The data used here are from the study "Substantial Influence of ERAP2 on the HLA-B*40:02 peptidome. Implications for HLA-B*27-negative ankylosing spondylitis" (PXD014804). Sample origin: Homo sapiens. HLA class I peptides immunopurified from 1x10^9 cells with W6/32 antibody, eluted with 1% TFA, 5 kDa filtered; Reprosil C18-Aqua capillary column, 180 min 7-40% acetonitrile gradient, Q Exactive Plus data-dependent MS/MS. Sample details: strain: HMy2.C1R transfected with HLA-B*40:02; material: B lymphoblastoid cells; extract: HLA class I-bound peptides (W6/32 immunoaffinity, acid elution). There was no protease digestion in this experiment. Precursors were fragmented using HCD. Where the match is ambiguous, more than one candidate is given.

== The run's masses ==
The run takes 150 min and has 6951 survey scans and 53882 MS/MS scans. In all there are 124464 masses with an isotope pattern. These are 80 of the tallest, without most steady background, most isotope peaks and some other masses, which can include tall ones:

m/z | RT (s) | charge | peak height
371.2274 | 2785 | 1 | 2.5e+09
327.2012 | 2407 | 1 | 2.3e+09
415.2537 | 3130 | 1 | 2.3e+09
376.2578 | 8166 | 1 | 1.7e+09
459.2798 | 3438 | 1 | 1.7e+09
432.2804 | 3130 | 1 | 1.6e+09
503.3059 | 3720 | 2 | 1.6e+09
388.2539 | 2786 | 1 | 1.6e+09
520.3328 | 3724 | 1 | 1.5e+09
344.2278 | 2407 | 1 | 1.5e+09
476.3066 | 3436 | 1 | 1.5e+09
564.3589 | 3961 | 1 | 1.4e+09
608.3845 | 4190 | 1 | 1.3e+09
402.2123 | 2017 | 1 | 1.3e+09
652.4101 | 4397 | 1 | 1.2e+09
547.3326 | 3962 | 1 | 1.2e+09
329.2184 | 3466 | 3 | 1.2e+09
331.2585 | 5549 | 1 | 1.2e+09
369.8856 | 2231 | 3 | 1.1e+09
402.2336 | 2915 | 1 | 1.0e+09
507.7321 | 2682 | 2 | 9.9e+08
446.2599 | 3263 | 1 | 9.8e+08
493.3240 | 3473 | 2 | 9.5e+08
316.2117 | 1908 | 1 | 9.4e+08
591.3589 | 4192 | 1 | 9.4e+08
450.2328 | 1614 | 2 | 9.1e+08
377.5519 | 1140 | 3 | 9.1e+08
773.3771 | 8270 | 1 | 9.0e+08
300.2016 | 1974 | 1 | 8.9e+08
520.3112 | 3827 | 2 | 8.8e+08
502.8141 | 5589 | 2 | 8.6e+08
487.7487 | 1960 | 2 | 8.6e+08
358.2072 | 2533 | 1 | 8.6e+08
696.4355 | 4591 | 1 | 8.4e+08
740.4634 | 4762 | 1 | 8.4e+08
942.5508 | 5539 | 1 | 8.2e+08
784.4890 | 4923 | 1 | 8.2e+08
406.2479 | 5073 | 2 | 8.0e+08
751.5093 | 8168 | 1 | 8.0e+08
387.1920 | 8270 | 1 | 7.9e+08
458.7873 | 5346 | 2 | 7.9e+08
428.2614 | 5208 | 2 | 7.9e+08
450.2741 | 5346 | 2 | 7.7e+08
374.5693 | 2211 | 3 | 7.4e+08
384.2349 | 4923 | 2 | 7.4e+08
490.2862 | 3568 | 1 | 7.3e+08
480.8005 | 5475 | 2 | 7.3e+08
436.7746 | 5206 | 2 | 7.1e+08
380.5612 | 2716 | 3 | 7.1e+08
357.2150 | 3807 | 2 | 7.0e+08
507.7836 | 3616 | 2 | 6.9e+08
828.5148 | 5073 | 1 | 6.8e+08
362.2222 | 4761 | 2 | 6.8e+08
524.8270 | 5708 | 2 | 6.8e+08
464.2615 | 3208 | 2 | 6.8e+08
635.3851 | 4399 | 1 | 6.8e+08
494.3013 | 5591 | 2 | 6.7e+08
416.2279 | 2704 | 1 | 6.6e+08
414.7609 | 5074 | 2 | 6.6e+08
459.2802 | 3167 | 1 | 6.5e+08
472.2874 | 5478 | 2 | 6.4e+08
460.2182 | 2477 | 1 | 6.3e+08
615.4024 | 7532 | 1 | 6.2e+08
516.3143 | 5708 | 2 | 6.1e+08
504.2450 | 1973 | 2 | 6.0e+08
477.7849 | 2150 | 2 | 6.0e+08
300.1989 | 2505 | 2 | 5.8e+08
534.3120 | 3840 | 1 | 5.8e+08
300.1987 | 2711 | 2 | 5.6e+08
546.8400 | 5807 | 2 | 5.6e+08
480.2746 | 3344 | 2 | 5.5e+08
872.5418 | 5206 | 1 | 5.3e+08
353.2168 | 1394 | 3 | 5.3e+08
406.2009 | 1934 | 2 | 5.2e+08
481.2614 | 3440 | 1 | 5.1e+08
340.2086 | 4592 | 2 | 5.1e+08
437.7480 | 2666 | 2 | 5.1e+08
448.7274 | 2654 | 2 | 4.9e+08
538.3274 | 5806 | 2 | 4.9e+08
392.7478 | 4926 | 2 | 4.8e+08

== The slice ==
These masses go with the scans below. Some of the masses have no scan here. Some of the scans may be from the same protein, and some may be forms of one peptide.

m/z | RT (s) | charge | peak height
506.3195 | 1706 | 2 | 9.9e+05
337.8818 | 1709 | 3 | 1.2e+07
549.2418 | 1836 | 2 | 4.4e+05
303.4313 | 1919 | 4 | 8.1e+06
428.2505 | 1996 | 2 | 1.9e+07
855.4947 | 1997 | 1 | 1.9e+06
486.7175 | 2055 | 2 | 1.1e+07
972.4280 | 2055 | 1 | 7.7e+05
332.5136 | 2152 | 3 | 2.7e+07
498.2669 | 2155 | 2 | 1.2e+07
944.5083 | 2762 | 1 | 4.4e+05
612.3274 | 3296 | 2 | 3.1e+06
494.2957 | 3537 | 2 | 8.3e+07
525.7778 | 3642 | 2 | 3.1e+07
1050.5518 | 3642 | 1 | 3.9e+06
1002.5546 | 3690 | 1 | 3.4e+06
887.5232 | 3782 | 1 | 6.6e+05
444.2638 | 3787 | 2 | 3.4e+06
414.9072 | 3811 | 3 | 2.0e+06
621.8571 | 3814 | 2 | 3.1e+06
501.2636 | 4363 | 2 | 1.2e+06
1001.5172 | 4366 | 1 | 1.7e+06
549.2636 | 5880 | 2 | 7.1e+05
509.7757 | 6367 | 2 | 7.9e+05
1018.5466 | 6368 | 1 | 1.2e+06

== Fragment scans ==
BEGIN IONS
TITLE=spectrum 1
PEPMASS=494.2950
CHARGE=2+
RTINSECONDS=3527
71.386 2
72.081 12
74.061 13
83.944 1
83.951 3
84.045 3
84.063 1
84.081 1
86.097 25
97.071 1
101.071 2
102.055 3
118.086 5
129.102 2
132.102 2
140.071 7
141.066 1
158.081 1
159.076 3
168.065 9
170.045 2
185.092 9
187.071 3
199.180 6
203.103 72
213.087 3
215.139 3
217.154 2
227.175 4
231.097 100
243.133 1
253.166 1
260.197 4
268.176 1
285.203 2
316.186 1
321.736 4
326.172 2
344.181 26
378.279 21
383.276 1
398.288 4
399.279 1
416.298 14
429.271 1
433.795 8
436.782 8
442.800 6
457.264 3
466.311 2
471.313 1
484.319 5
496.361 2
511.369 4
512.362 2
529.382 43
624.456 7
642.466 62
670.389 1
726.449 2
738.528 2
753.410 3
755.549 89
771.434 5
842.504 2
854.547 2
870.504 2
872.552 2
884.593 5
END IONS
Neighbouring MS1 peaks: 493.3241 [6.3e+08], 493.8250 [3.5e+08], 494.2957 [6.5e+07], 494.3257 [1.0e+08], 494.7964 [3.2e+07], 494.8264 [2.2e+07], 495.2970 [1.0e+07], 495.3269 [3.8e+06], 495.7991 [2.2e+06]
Annotation: no ion series assigned
Proposed peptide: unknown
Part of the spectrum fits: TELLIRKL (2+, m/z 493.32): y1 132.102, b2 231.097, y2 260.197, b3 344.181, y3 416.298, b4 457.264, y4 529.382, y5 642.466, b6 726.449, y6 755.549, b7 854.547, y7 884.593

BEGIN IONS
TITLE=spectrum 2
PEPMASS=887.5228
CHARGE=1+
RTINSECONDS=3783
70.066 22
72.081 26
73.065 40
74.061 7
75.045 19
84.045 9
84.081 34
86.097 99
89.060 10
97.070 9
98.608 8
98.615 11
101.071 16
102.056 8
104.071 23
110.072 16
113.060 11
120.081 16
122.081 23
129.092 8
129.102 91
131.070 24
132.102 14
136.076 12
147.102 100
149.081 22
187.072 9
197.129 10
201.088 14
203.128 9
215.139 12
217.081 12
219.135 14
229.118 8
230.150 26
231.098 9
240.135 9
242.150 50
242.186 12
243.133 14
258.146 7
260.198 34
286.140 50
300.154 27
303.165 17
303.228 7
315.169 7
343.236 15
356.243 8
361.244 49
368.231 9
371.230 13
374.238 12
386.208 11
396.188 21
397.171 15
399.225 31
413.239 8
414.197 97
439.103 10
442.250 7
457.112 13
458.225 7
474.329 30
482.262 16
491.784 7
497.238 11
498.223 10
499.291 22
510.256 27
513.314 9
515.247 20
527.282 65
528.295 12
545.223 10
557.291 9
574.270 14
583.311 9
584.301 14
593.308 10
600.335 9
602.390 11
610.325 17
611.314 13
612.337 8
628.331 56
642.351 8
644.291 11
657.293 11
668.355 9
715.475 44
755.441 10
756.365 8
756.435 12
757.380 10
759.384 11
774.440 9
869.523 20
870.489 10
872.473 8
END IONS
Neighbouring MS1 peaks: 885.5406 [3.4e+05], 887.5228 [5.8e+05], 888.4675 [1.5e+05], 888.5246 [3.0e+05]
Annotation: {"y1 +L": 132.102, "y2 +K": 260.198, "y3 +T": 361.244, "y4 +I": 474.329, "y5 +Q": 602.390, "y6 +L": 715.475, "b3 +GDL": 286.140, "b4 +Q": 414.197, "b5 +I": 527.282, "b6 +T": 628.331, "b7 +K": 756.435, "y2-H2O": 242.186, "y3-H2O": 343.236, "b4-H2O": 396.188, "b4-NH3": 397.171, "b5-NH3": 510.256, "b6-H2O": 610.325, "a3": 258.146, "a5": 499.291, "a6": 600.335, "parent-NH3": 870.489, "T immonium": 74.061, "Q-NH3 immonium": 84.045, "K-NH3 immonium": 84.081, "L/I immonium": 86.097, "Q immonium": 101.071}
Proposed peptide: GDLQITKL
Certainty: 0.99

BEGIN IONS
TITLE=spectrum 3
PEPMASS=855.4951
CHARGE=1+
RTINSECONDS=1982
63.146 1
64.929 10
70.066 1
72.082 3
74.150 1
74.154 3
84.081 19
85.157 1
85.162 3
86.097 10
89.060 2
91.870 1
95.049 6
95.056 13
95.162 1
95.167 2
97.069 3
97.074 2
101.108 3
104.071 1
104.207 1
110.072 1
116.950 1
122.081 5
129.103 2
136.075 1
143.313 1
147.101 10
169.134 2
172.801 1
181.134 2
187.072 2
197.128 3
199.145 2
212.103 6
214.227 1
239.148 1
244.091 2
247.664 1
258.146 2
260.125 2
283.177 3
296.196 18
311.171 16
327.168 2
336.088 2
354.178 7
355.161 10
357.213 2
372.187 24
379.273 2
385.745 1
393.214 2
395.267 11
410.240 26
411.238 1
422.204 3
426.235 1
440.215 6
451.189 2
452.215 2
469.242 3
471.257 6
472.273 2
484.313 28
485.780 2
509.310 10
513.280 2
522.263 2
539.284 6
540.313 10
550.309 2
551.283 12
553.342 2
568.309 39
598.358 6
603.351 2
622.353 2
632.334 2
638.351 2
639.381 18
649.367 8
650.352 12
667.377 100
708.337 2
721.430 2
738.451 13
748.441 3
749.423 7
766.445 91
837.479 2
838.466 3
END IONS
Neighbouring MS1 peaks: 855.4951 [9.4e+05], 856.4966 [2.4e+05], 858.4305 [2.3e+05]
Annotation: {"y5": 484.313, "y6 +N": 598.358, "b2 +KE": 258.146, "b3 +N": 372.187, "b4 +P": 469.242, "b5 +V": 568.309, "b6 +V": 667.377, "b7 +V": 766.445, "b4-NH3": 452.215, "b5-NH3": 551.283, "b6-H2O": 649.367, "b6-NH3": 650.352, "b7-H2O": 748.441, "b7-NH3": 749.423, "a1": 101.108, "a5": 540.313, "a6": 639.381, "a7": 738.451, "parent-H2O": 837.479, "parent-NH3": 838.466, "PV-CO internal": 169.134, "PV internal": 197.128, "VV internal": 199.145, "NP internal": 212.103, "EN internal": 244.091, "PVV internal": 296.196, "NPV internal": 311.171, "PVVV internal": 395.267, "NPVV internal": 410.240, "ENPV internal": 440.215, "P immonium": 70.066, "V immonium": 72.082, "K-NH3 immonium": 84.081}
Proposed peptide: KENPVVVA
Certainty: 0.99

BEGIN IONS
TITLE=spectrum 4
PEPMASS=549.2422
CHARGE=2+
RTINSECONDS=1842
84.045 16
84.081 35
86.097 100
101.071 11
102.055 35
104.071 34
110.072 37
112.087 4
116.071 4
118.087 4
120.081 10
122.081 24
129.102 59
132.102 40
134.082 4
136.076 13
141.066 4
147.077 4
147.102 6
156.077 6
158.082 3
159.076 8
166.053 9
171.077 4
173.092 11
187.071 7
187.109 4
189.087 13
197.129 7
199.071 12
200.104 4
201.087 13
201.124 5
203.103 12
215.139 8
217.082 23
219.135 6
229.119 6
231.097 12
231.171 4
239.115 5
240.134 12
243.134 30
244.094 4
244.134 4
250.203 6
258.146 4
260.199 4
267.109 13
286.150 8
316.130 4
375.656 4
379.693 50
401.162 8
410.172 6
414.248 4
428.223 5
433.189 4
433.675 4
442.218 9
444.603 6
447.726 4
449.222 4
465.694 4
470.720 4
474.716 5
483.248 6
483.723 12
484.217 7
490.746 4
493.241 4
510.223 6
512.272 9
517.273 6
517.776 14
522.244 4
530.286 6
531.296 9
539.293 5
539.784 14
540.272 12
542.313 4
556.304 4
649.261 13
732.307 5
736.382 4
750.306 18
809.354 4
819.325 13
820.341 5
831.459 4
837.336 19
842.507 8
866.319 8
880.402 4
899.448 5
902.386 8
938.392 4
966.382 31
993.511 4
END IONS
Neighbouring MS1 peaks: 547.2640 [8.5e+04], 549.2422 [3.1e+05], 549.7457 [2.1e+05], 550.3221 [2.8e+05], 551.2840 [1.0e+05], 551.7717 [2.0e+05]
Annotation: {"y1 +L": 132.102, "y4 +TSE": 449.222, "b2 +RE": 286.150, "b3 +M(+15.99)": 433.189, "b5 +SE": 649.261, "b6 +T": 750.306, "b6²⁺": 375.656, "b7 +S": 837.336, "b8 +E": 966.382, "y2-H2O": 243.134, "b5-H2O²⁺": 316.130, "b7-H2O": 819.325, "b7-H2O²⁺": 410.172, "b8-CH4SO": 902.386, "a8": 938.392, "E-H2O immonium": 84.045, "L/I immonium": 86.097, "E immonium": 102.055, "R-NH3 immonium": 112.087}
Proposed peptide: REM(+15.99)SETSEL
Certainty: 0.99

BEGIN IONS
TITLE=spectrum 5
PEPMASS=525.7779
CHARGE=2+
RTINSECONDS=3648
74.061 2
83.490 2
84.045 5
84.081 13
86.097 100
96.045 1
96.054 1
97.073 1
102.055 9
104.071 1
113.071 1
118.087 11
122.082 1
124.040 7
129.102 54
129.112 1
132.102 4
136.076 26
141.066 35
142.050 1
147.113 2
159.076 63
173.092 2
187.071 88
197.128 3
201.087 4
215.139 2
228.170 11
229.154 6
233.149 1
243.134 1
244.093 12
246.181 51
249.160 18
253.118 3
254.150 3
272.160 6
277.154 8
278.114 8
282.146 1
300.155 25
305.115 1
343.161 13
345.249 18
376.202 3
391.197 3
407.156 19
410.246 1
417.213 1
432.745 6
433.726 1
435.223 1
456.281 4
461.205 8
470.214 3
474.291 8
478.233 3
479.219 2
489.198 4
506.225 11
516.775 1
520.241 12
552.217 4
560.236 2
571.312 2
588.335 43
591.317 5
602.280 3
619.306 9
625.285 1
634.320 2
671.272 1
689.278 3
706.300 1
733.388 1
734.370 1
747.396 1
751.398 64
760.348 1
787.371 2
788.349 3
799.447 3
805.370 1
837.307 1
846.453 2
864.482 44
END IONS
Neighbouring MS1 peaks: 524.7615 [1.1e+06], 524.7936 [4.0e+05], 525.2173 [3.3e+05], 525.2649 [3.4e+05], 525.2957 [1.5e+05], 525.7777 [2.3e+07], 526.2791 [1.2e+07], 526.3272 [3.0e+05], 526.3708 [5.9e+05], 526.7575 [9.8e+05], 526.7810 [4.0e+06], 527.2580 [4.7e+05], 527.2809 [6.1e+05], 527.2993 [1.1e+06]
Annotation: {"y1 +V": 118.087, "y2 +K": 246.181, "y3 +V": 345.249, "y4 +E": 474.291, "y5 +N": 588.335, "y6 +Y": 751.398, "y6²⁺": 376.202, "y7 +L": 864.482, "y7²⁺": 432.745, "b2 +GE": 187.071, "b3 +L": 300.155, "b6 +YNE": 706.300, "b7 +V": 805.370, "y2-H2O": 228.170, "y2-NH3": 229.154, "y4-H2O": 456.281, "y5-NH3": 571.312, "y6-H2O": 733.388, "y6-NH3": 734.370, "b3-H2O": 282.146, "b5-NH3": 560.236, "b6-NH3": 689.278, "b7-NH3": 788.349, "a2": 159.076, "a3": 272.160, "parent-H2O²⁺": 516.775, "EL-CO internal": 215.139, "EL internal": 243.134, "NE internal": 244.093, "LY-CO internal": 249.160, "LY internal": 277.154, "YN internal": 278.114, "NEV internal": 343.161, "LYN internal": 391.197, "YNE internal": 407.156, "YNEV internal": 506.225, "ELYN internal": 520.241, "E-H2O immonium": 84.045, "K-NH3 immonium": 84.081, "L/I immonium": 86.097, "E immonium": 102.055, "Y immonium": 136.076}
Proposed peptide: GELYNEVKV
Certainty: 0.99

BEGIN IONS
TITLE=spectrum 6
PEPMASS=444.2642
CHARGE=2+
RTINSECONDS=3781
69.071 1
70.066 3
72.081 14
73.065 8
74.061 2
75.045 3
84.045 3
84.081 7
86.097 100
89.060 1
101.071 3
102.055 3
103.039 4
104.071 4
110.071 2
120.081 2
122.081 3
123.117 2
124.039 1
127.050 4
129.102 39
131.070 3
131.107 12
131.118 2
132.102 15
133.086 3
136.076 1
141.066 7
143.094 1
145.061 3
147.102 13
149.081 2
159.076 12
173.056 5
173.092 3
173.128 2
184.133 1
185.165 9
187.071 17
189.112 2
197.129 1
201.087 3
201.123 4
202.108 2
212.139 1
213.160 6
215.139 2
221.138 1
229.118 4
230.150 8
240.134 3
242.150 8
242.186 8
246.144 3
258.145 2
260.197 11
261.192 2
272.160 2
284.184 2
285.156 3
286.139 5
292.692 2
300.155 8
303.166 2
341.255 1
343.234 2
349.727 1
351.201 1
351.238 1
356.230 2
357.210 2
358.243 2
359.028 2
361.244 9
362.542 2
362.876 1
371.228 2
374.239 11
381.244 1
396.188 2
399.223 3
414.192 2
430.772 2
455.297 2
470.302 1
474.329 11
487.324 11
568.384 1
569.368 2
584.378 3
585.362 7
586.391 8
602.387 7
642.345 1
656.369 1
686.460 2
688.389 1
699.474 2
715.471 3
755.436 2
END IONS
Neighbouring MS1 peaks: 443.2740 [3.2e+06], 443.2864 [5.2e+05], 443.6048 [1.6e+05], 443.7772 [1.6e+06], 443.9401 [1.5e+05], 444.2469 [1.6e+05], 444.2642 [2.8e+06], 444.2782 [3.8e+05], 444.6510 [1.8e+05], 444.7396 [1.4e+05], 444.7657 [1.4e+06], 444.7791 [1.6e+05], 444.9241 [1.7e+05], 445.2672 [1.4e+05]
Same neutral mass as scan 2, in a different charge state and at about the same time. Recurring here: scan 2's b3, y1, y2, y3, y4, y5 and y6.
Annotation: {"y1 +L": 132.102, "y2 +K": 260.197, "y3 +T": 361.244, "y4 +I": 474.329, "y5 +Q": 602.387, "y6 +L": 715.471, "y6²⁺": 358.243, "b2 +GD": 173.056, "b3 +L": 286.139, "y2-H2O": 242.186, "y3-H2O": 343.234, "y5-H2O": 584.378, "y5-NH3": 585.362, "y5-H2O²⁺": 292.692, "y6-NH3²⁺": 349.727, "b4-H2O": 396.188, "a2": 145.061, "a3": 258.145, "T immonium": 74.061, "Q-NH3 immonium": 84.045, "K-NH3 immonium": 84.081, "L/I immonium": 86.097, "Q immonium": 101.071}
Proposed peptide: GDLQITKL
Certainty: 0.99

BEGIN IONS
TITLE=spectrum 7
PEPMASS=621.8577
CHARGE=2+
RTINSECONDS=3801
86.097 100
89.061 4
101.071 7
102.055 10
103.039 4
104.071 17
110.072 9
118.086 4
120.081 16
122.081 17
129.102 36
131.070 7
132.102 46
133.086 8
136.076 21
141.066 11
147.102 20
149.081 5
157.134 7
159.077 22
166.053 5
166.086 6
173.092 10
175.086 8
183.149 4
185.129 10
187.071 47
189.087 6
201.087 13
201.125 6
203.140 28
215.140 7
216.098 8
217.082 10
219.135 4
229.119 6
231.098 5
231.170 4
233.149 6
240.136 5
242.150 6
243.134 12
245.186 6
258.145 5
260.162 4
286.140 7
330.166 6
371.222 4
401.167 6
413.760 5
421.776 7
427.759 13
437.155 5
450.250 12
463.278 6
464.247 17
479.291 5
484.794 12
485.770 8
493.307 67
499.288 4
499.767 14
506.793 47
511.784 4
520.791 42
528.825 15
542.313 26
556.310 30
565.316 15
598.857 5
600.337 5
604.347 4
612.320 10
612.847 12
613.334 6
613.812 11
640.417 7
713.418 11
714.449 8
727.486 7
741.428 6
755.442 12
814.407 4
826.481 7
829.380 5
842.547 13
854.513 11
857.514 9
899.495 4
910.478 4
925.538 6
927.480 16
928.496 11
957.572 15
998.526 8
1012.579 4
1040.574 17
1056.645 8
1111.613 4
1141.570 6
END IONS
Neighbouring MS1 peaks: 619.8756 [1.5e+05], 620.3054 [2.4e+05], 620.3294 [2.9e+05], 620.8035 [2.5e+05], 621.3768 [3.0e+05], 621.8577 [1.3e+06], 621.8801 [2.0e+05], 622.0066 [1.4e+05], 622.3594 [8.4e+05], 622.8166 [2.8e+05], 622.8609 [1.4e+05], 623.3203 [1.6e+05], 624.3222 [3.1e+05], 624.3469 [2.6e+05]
Annotation: {"y1 +L": 132.102, "y2 +A": 203.140, "y6": 714.449, "y7 +K": 842.547, "y7²⁺": 421.776, "y8 +D": 957.572, "y8²⁺": 479.291, "y9 +V": 1056.645, "y9²⁺": 528.825, "b2 +GE": 187.071, "b3 +V": 286.140, "b4 +D": 401.167, "b7 +KRE": 814.407, "b8²⁺ +L": 464.247, "b9 +I": 1040.574, "b9²⁺": 520.791, "b10 +A": 1111.613, "b10²⁺": 556.310, "y2-H2O": 185.129, "b9-H2O²⁺": 511.784, "a2": 159.077, "a3": 258.145, "a9": 1012.579, "parent-H2O²⁺": 612.847, "L/I immonium": 86.097, "E immonium": 102.055}
Proposed peptide: GEVDKRELIAL
Certainty: 0.99

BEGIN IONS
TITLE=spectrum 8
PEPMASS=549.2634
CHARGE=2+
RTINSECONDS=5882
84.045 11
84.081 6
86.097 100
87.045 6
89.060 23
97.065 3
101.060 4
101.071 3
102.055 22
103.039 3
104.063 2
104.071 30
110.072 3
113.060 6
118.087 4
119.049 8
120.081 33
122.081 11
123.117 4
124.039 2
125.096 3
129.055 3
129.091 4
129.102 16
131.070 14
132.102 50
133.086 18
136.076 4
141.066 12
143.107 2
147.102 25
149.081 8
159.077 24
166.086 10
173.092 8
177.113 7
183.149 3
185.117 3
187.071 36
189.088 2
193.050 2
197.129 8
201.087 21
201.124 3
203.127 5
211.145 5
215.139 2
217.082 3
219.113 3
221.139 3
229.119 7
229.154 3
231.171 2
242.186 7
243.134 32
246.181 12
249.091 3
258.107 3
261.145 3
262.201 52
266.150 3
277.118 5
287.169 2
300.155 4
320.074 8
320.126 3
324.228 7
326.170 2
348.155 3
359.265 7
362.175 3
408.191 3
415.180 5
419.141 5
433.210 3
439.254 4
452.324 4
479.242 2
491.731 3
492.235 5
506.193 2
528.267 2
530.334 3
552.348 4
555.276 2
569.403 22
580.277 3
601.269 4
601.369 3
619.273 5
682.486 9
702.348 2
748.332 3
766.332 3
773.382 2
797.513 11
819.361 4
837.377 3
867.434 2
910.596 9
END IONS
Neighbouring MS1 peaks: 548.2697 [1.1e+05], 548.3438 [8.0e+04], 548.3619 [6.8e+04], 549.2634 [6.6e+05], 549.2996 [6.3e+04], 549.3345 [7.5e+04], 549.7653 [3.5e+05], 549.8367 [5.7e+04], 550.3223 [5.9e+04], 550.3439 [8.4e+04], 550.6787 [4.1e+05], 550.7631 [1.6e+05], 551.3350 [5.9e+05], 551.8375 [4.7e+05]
Annotation: {"y1 +L": 132.102, "y2 +E": 261.145, "y4 +FA": 479.242, "b2 +GE": 187.071, "b3 +A": 258.107, "b5 +TM(+15.99)": 506.193, "b6 +L": 619.273, "b7 +F": 766.332, "b8 +A": 837.377, "y2-H2O": 243.134, "b6-CH4SO": 555.276, "b6-H2O": 601.269, "b7-H2O": 748.332, "b8-CH4SO": 773.382, "b8-H2O": 819.361, "a2": 159.077, "ATM(+15.99) internal": 320.126, "FAE internal": 348.155, "TM(+15.99)L internal": 362.175, "M(+15.99)LF internal": 408.191, "ATM(+15.99)L internal": 433.210, "E-H2O immonium": 84.045, "L/I immonium": 86.097, "E immonium": 102.055, "F immonium": 120.081}
Proposed peptide: GEATM(+15.99)LFAEL
Certainty: 0.90
Probably co-isolated: GELDLPILKV (2+, m/z 548.83): y1 118.087, y2 246.181, b3 300.155, y3 359.265, b4 415.180, b5 528.267, y5 569.403, y6 682.486, y7 797.513, y8 910.596

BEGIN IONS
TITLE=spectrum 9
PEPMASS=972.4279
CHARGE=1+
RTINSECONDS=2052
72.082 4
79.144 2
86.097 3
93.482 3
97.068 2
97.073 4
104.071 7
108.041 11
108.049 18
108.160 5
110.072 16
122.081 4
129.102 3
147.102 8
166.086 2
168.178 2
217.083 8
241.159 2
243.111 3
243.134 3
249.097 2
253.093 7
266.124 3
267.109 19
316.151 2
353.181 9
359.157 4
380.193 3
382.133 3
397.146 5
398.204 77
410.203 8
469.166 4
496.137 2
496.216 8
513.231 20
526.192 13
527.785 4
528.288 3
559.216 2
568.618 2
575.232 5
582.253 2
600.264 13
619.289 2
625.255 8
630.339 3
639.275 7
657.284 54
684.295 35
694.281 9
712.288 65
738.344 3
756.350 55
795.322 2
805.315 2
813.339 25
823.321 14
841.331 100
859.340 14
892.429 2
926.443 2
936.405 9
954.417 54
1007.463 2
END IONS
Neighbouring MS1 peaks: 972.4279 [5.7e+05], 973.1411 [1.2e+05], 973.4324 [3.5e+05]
Annotation: {"y3 +HEL": 398.204, "y4 +D": 513.231, "y5 +S": 600.264, "y6 +G": 657.284, "y7 +V": 756.350, "b2 +SE": 217.083, "b3 +V": 316.151, "b6 +GSD": 575.232, "b7 +H": 712.288, "b8 +E": 841.331, "y2-H2O": 243.134, "y3-H2O": 380.193, "y5-H2O": 582.253, "y6-H2O": 639.275, "y7-H2O": 738.344, "b7-H2O": 694.281, "b8-H2O": 823.321, "a7": 684.295, "a8": 813.339, "parent-H2O": 954.417, "HE-H2O internal": 249.097, "DH internal": 253.093, "HE internal": 267.109, "VGSD internal": 359.157, "DHE internal": 382.133, "GSDH internal": 397.146, "SDHE internal": 469.166, "V immonium": 72.082, "L/I immonium": 86.097, "H immonium": 110.072}
Proposed peptide: SEVGSDHEL
Certainty: 0.99

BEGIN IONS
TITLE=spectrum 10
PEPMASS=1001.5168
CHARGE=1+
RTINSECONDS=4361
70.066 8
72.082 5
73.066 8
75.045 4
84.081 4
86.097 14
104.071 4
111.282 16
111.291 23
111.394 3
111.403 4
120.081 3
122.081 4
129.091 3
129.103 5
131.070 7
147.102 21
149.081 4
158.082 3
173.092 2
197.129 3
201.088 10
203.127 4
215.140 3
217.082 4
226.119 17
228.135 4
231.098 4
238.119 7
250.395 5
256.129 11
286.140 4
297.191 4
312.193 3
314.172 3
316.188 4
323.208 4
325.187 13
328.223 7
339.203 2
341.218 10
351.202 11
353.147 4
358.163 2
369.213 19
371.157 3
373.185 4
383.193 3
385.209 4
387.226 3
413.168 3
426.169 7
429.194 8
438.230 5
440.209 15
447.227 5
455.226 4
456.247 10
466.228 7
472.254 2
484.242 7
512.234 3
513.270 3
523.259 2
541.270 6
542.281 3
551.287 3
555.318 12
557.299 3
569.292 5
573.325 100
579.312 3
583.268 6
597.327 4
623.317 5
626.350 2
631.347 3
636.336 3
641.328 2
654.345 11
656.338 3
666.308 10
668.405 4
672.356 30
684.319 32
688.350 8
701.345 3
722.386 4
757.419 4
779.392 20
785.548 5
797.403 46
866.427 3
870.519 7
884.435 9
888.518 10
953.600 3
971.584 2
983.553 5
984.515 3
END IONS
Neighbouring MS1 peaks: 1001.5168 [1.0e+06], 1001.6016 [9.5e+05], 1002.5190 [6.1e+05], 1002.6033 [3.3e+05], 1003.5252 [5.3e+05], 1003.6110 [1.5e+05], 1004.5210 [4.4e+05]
Annotation: {"y6": 573.325, "y7 +D": 688.350, "b2 +AE": 201.088, "b3 +L": 314.172, "b4 +D": 429.194, "b6 +PG": 583.268, "b7 +T": 684.319, "b8 +I": 797.403, "b9 +S": 884.435, "y6-H2O": 555.318, "b7-H2O": 666.308, "b8-H2O": 779.392, "b9-H2O": 866.427, "a2": 173.092, "PGT-H2O internal": 238.119, "PGT internal": 256.129, "ELD internal": 358.163, "PGTI internal": 369.213, "DPGT internal": 371.157, "LDPG internal": 383.193, "PGTIS internal": 456.247, "P immonium": 70.066, "V immonium": 72.082, "L/I immonium": 86.097}
Proposed peptide: AELDPGTISV
Certainty: 0.99

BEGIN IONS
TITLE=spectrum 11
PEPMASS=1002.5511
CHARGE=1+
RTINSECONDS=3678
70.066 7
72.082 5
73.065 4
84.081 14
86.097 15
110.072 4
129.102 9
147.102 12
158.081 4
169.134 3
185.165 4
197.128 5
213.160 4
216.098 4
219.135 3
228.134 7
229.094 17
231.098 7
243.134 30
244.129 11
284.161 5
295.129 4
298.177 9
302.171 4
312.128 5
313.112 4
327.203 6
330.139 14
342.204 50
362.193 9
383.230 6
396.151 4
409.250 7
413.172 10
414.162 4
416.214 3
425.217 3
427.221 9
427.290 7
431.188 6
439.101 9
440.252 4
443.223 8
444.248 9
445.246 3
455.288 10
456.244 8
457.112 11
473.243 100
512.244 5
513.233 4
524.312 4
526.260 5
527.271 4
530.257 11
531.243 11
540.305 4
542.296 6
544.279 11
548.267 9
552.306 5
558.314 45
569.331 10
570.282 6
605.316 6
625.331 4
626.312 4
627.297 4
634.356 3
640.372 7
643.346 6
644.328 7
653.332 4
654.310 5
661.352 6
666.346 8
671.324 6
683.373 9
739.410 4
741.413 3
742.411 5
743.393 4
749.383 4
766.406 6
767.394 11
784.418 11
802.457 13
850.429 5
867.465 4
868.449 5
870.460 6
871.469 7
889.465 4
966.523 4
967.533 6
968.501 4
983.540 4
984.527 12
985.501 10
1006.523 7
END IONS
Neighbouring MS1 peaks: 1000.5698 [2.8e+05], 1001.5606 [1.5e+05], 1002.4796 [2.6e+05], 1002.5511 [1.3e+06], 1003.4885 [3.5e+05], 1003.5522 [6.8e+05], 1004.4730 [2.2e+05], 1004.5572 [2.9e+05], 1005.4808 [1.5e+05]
Annotation: {"y2 +TV": 219.135, "y5 +NNT": 548.267, "y6 +I": 661.352, "y8 +EV": 889.465, "b2 +IE": 243.134, "b3 +V": 342.204, "b4 +I": 455.288, "b5 +N": 569.331, "b6 +N": 683.373, "b7 +T": 784.418, "y3-H2O": 302.171, "y4-H2O": 416.214, "y5-H2O": 530.257, "y5-NH3": 531.243, "y6-H2O": 643.346, "y6-NH3": 644.328, "y7-H2O": 742.411, "y7-NH3": 743.393, "b5-NH3": 552.306, "b6-NH3": 666.346, "b7-H2O": 766.406, "b7-NH3": 767.394, "b8-H2O": 867.465, "b8-NH3": 868.449, "a4": 427.290, "parent-H2O": 984.527, "NNT-H2O internal": 312.128, "VIN internal": 327.203, "NNT internal": 330.139, "NNTT internal": 431.188, "INNT internal": 443.223, "EVIN internal": 456.244, "V immonium": 72.082, "L/I immonium": 86.097}
Proposed peptide: IEVINNTTV
Certainty: 0.99
Probably co-isolated: KDSIPVTEL (1+, m/z 1001.55): b2 244.129, y3 362.193, b4 444.248, y5 558.314, b6 640.372, b7 741.413, b8 870.460

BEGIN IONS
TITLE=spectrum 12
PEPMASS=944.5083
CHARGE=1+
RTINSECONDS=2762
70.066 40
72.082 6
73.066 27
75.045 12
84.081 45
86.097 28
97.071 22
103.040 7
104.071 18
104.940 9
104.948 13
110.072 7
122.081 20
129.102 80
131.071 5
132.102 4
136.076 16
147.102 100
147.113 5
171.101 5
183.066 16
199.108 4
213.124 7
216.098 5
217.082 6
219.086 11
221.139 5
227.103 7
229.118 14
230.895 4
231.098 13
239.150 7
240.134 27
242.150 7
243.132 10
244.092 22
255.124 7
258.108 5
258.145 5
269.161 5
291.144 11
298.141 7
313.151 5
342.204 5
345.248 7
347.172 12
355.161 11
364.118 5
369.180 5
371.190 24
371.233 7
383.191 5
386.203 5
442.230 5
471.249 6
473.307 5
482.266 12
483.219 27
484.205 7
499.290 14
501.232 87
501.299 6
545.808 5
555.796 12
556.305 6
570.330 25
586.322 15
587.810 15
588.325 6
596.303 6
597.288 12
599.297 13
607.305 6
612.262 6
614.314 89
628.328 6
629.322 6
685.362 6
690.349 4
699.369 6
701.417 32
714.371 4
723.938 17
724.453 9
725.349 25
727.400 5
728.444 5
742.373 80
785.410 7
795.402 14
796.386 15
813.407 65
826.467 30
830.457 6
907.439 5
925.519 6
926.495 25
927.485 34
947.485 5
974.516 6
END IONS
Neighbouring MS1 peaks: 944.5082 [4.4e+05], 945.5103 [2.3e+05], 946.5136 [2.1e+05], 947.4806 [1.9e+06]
Annotation: {"y1 +L": 132.102, "y6": 701.417, "y7 +E": 830.457, "b2 +NE": 244.092, "b4 +KE": 501.232, "b5 +L": 614.314, "b6 +Q": 742.373, "b7 +A": 813.407, "b4-H2O": 483.219, "b4-NH3": 484.205, "b5-H2O": 596.303, "b5-NH3": 597.288, "b6-NH3": 725.349, "b7-H2O": 795.402, "b7-NH3": 796.386, "a2": 216.098, "a5": 586.322, "a7": 785.410, "parent-H2O": 926.495, "parent-NH3": 927.485, "ELQ internal": 371.190, "ELQA internal": 442.230, "KELQ internal": 499.290, "K-NH3 immonium": 84.081, "L/I immonium": 86.097}
Proposed peptide: NEKELQAL
Certainty: 0.99

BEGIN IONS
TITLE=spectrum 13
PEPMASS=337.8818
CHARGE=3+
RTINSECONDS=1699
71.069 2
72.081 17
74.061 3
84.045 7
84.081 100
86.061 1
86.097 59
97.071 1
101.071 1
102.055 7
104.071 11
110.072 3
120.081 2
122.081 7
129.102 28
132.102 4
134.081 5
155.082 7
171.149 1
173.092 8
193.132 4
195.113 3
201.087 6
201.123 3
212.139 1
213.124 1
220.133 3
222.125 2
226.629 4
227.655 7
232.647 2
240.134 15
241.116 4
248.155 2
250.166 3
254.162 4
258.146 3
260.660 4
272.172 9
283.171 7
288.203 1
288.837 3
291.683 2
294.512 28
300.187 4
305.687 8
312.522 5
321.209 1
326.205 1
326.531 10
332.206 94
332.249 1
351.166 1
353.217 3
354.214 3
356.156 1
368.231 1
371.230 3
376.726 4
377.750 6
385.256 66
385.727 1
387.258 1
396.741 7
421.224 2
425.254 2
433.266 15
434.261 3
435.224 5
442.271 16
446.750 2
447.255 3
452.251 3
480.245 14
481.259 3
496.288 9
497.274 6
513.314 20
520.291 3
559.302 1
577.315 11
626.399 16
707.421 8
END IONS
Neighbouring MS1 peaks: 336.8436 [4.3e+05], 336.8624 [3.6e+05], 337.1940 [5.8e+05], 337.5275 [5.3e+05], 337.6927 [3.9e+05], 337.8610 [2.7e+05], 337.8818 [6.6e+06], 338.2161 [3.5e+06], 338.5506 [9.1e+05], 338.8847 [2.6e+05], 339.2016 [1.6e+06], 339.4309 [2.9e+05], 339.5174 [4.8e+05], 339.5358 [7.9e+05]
Annotation: {"y1 +L": 132.102, "y2 +R": 288.203, "y3 +P": 385.256, "y3²⁺": 193.132, "y4 +Q": 513.314, "y5 +L": 626.399, "y6²⁺ +K": 377.750, "y7²⁺ +E": 442.271, "b2 +KE": 258.146, "b4²⁺ +KL": 250.166, "y4-NH3": 496.288, "y7-H2O²⁺": 433.266, "b2-H2O": 240.134, "b2-NH3": 241.116, "b3-H2O": 368.231, "parent-NH3³⁺": 332.206, "PR internal": 254.162, "EKL-H2O internal": 353.217, "EKL internal": 371.230, "E-H2O immonium": 84.045, "K-NH3 immonium": 84.081, "L/I immonium": 86.097, "Q immonium": 101.071, "E immonium": 102.055}
Proposed peptide: KEKLQPRL
Certainty: 0.99

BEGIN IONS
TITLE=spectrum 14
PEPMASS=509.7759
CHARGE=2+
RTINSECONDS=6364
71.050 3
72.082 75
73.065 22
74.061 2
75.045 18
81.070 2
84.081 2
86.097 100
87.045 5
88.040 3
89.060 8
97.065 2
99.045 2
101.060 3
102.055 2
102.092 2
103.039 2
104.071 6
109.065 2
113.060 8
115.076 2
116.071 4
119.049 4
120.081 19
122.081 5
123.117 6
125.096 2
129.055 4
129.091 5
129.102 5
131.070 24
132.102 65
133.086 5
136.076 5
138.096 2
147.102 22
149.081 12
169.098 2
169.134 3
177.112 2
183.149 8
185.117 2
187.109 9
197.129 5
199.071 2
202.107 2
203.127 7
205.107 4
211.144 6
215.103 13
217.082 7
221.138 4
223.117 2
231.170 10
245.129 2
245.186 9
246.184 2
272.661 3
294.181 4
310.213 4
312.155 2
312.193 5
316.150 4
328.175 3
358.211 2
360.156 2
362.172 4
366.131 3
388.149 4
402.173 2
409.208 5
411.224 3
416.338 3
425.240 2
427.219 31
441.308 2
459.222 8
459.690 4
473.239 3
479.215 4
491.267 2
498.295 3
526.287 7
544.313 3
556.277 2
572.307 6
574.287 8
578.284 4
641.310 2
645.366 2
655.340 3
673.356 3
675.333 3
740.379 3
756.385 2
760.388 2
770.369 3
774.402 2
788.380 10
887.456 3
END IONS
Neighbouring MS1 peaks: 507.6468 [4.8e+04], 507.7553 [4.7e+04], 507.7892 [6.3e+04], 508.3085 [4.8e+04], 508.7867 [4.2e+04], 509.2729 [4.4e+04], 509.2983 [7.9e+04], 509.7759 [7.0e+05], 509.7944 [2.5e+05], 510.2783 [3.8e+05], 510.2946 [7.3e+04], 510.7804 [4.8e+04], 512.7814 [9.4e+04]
Annotation: {"y1 +L": 132.102, "y2 +V": 231.170, "b2 +VD": 215.103, "b3 +F": 362.172, "b4 +P": 459.222, "b5 +I": 572.307, "b6 +T": 673.356, "b7 +D": 788.380, "b8 +V": 887.456, "b6-H2O": 655.340, "b7-H2O": 770.369, "a2": 187.109, "a5": 544.313, "a7": 760.388, "PI-CO internal": 183.149, "TD-H2O internal": 199.071, "PI internal": 211.144, "TD internal": 217.082, "FP internal": 245.129, "PIT-H2O internal": 294.181, "PIT internal": 312.193, "TDV internal": 316.150, "FPI internal": 358.211, "DFP internal": 360.156, "PITD internal": 427.219, "DFPI internal": 473.239, "PITDV internal": 526.287, "V immonium": 72.082, "T immonium": 74.061, "L/I immonium": 86.097, "D immonium": 88.040, "F immonium": 120.081}
Proposed peptide: VDFPITDVL
Certainty: 0.99

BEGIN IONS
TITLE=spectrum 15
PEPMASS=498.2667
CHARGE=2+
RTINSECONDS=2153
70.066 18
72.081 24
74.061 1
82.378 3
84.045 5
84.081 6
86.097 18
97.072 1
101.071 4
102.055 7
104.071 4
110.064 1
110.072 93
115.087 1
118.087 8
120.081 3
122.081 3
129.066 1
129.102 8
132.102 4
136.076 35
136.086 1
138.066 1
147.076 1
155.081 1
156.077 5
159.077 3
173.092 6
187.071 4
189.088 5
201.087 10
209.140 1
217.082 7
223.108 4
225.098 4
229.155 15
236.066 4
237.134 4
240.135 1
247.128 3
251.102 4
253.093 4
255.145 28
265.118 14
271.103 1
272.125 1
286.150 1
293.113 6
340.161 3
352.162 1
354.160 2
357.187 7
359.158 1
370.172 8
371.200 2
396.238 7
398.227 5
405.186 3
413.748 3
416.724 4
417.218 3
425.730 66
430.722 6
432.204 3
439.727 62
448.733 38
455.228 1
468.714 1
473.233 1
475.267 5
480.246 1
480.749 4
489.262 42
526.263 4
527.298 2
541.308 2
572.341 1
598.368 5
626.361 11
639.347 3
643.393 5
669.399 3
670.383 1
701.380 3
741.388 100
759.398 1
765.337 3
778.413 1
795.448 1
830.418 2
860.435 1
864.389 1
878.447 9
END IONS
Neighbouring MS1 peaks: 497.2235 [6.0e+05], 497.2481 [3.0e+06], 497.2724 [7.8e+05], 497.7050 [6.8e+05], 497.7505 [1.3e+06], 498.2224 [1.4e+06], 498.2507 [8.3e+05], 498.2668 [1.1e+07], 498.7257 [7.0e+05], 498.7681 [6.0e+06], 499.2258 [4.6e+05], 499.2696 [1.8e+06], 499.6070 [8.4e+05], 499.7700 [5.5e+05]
Annotation: {"y1 +V": 118.087, "y2 +H": 255.145, "y3 +D": 370.172, "y5 +GV": 526.263, "y6 +I": 639.347, "y7 +R": 795.448, "y7²⁺": 398.227, "b2 +AE": 201.087, "b3 +R": 357.187, "b5 +IG": 527.298, "b6 +V": 626.361, "b7 +D": 741.388, "b7²⁺": 371.200, "b8 +H": 878.447, "b8²⁺": 439.727, "y2-H2O": 237.134, "y3-H2O": 352.162, "y7-NH3": 778.413, "b3-NH3": 340.161, "b8-H2O": 860.435, "b8-H2O²⁺": 430.722, "a2": 173.092, "a6": 598.368, "parent-H2O²⁺": 489.262, "DH-CO internal": 225.098, "DH internal": 253.093, "GVD internal": 272.125, "ER internal": 286.150, "V immonium": 72.081, "E-H2O immonium": 84.045, "L/I immonium": 86.097, "E immonium": 102.055, "H immonium": 110.072}
Proposed peptide: AERIGVDHV
Certainty: 0.99

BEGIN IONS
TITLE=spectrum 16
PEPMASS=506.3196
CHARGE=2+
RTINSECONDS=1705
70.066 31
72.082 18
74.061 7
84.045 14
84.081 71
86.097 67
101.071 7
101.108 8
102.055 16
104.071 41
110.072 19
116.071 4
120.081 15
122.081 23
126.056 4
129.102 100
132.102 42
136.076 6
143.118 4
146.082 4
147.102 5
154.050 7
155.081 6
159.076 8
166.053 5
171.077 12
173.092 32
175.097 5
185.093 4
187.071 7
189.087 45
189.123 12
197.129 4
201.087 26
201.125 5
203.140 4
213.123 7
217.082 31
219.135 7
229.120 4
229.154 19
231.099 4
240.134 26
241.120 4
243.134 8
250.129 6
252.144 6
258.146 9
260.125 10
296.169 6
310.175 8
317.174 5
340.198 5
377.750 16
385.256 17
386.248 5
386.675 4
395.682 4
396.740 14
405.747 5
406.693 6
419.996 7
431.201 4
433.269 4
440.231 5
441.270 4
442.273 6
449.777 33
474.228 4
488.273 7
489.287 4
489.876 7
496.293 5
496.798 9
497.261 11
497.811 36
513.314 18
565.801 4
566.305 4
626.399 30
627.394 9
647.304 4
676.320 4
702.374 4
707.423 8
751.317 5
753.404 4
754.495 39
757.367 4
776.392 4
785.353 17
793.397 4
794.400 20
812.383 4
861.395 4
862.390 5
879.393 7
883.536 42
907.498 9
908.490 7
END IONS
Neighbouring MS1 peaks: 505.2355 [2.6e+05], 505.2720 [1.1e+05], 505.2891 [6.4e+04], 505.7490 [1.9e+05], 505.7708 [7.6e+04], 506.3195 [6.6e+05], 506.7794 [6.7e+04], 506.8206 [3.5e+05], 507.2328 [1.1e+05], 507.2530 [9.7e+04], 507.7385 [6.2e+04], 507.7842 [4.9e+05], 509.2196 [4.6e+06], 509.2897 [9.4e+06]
Same neutral mass as scan 13, at another charge and at about the same time. Recurring here: scan 13's b2, y1, y3, y4, y5, y6²⁺ and y7²⁺.
Annotation: {"y1 +L": 132.102, "y3 +PR": 385.256, "y4 +Q": 513.314, "y5 +L": 626.399, "y6 +K": 754.495, "y6²⁺": 377.750, "y7 +E": 883.536, "y7²⁺": 442.273, "b2 +KE": 258.146, "y4-NH3": 496.293, "y7-H2O²⁺": 433.269, "b2-H2O": 240.134, "b2-NH3": 241.120, "a1": 101.108, "parent-NH3²⁺": 497.811, "P immonium": 70.066, "E-H2O immonium": 84.045, "K-NH3 immonium": 84.081, "L/I immonium": 86.097, "Q immonium": 101.071, "E immonium": 102.055}
Proposed peptide: KEKLQPRL
Certainty: 0.99

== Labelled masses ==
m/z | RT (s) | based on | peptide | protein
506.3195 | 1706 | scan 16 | KEKLQPRL | C15orf39
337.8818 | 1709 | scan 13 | KEKLQPRL | C15orf39
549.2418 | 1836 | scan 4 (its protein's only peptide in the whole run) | REM(+15.99)SETSEL | ANAPC1 (rests on one peptide)
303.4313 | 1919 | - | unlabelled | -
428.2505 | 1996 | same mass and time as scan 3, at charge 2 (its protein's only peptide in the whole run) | KENPVVVA | ZFAND5 (rests on one peptide)
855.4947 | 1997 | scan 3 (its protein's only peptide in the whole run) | KENPVVVA | ZFAND5 (rests on one peptide)
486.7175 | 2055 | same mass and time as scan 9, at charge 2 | SEVGSDHEL | CDK5R1
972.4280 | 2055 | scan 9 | SEVGSDHEL | CDK5R1
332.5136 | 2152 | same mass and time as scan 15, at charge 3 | AERIGVDHV | COPS6
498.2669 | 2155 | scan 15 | AERIGVDHV | COPS6
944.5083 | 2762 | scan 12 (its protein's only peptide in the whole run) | NEKELQAL | PLEKHJ1 (rests on one peptide)
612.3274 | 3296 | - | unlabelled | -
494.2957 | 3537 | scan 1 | unlabelled | -
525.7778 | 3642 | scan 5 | GELYNEVKV | NUDC
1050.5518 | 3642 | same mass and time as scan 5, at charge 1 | GELYNEVKV | NUDC
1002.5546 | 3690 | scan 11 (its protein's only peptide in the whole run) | IEVINNTTV | KIF23 (rests on one peptide)
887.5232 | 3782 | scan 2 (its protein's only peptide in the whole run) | GDLQITKL | LGALSL (rests on one peptide)
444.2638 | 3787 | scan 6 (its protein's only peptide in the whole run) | GDLQITKL | LGALSL (rests on one peptide)
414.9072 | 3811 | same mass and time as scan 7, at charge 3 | GEVDKRELIAL | ASCC3
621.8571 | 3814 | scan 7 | GEVDKRELIAL | ASCC3
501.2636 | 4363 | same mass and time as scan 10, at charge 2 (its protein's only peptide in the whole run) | AELDPGTISV | NR6A1 (rests on one peptide)
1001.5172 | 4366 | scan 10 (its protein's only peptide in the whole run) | AELDPGTISV | NR6A1 (rests on one peptide)
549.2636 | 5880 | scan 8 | GEATM(+15.99)LFAEL | COPS6
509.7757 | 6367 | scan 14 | VDFPITDVL | ASCC3
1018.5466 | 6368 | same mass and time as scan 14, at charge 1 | VDFPITDVL | ASCC3

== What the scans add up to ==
- Scans 7 and 14: 2 peptides of Activating signal cointegrator 1 complex subunit 3 (ASCC3, Q8N3C0). These scans cover residues 1676-1684 and 2120-2130 of its 2202 residues.
- Scans 8 and 15: 2 peptides of COP9 signalosome complex subunit 6 (COPS6, Q7L5N1). These scans cover residues 177-186 and 195-203 of its 327 residues.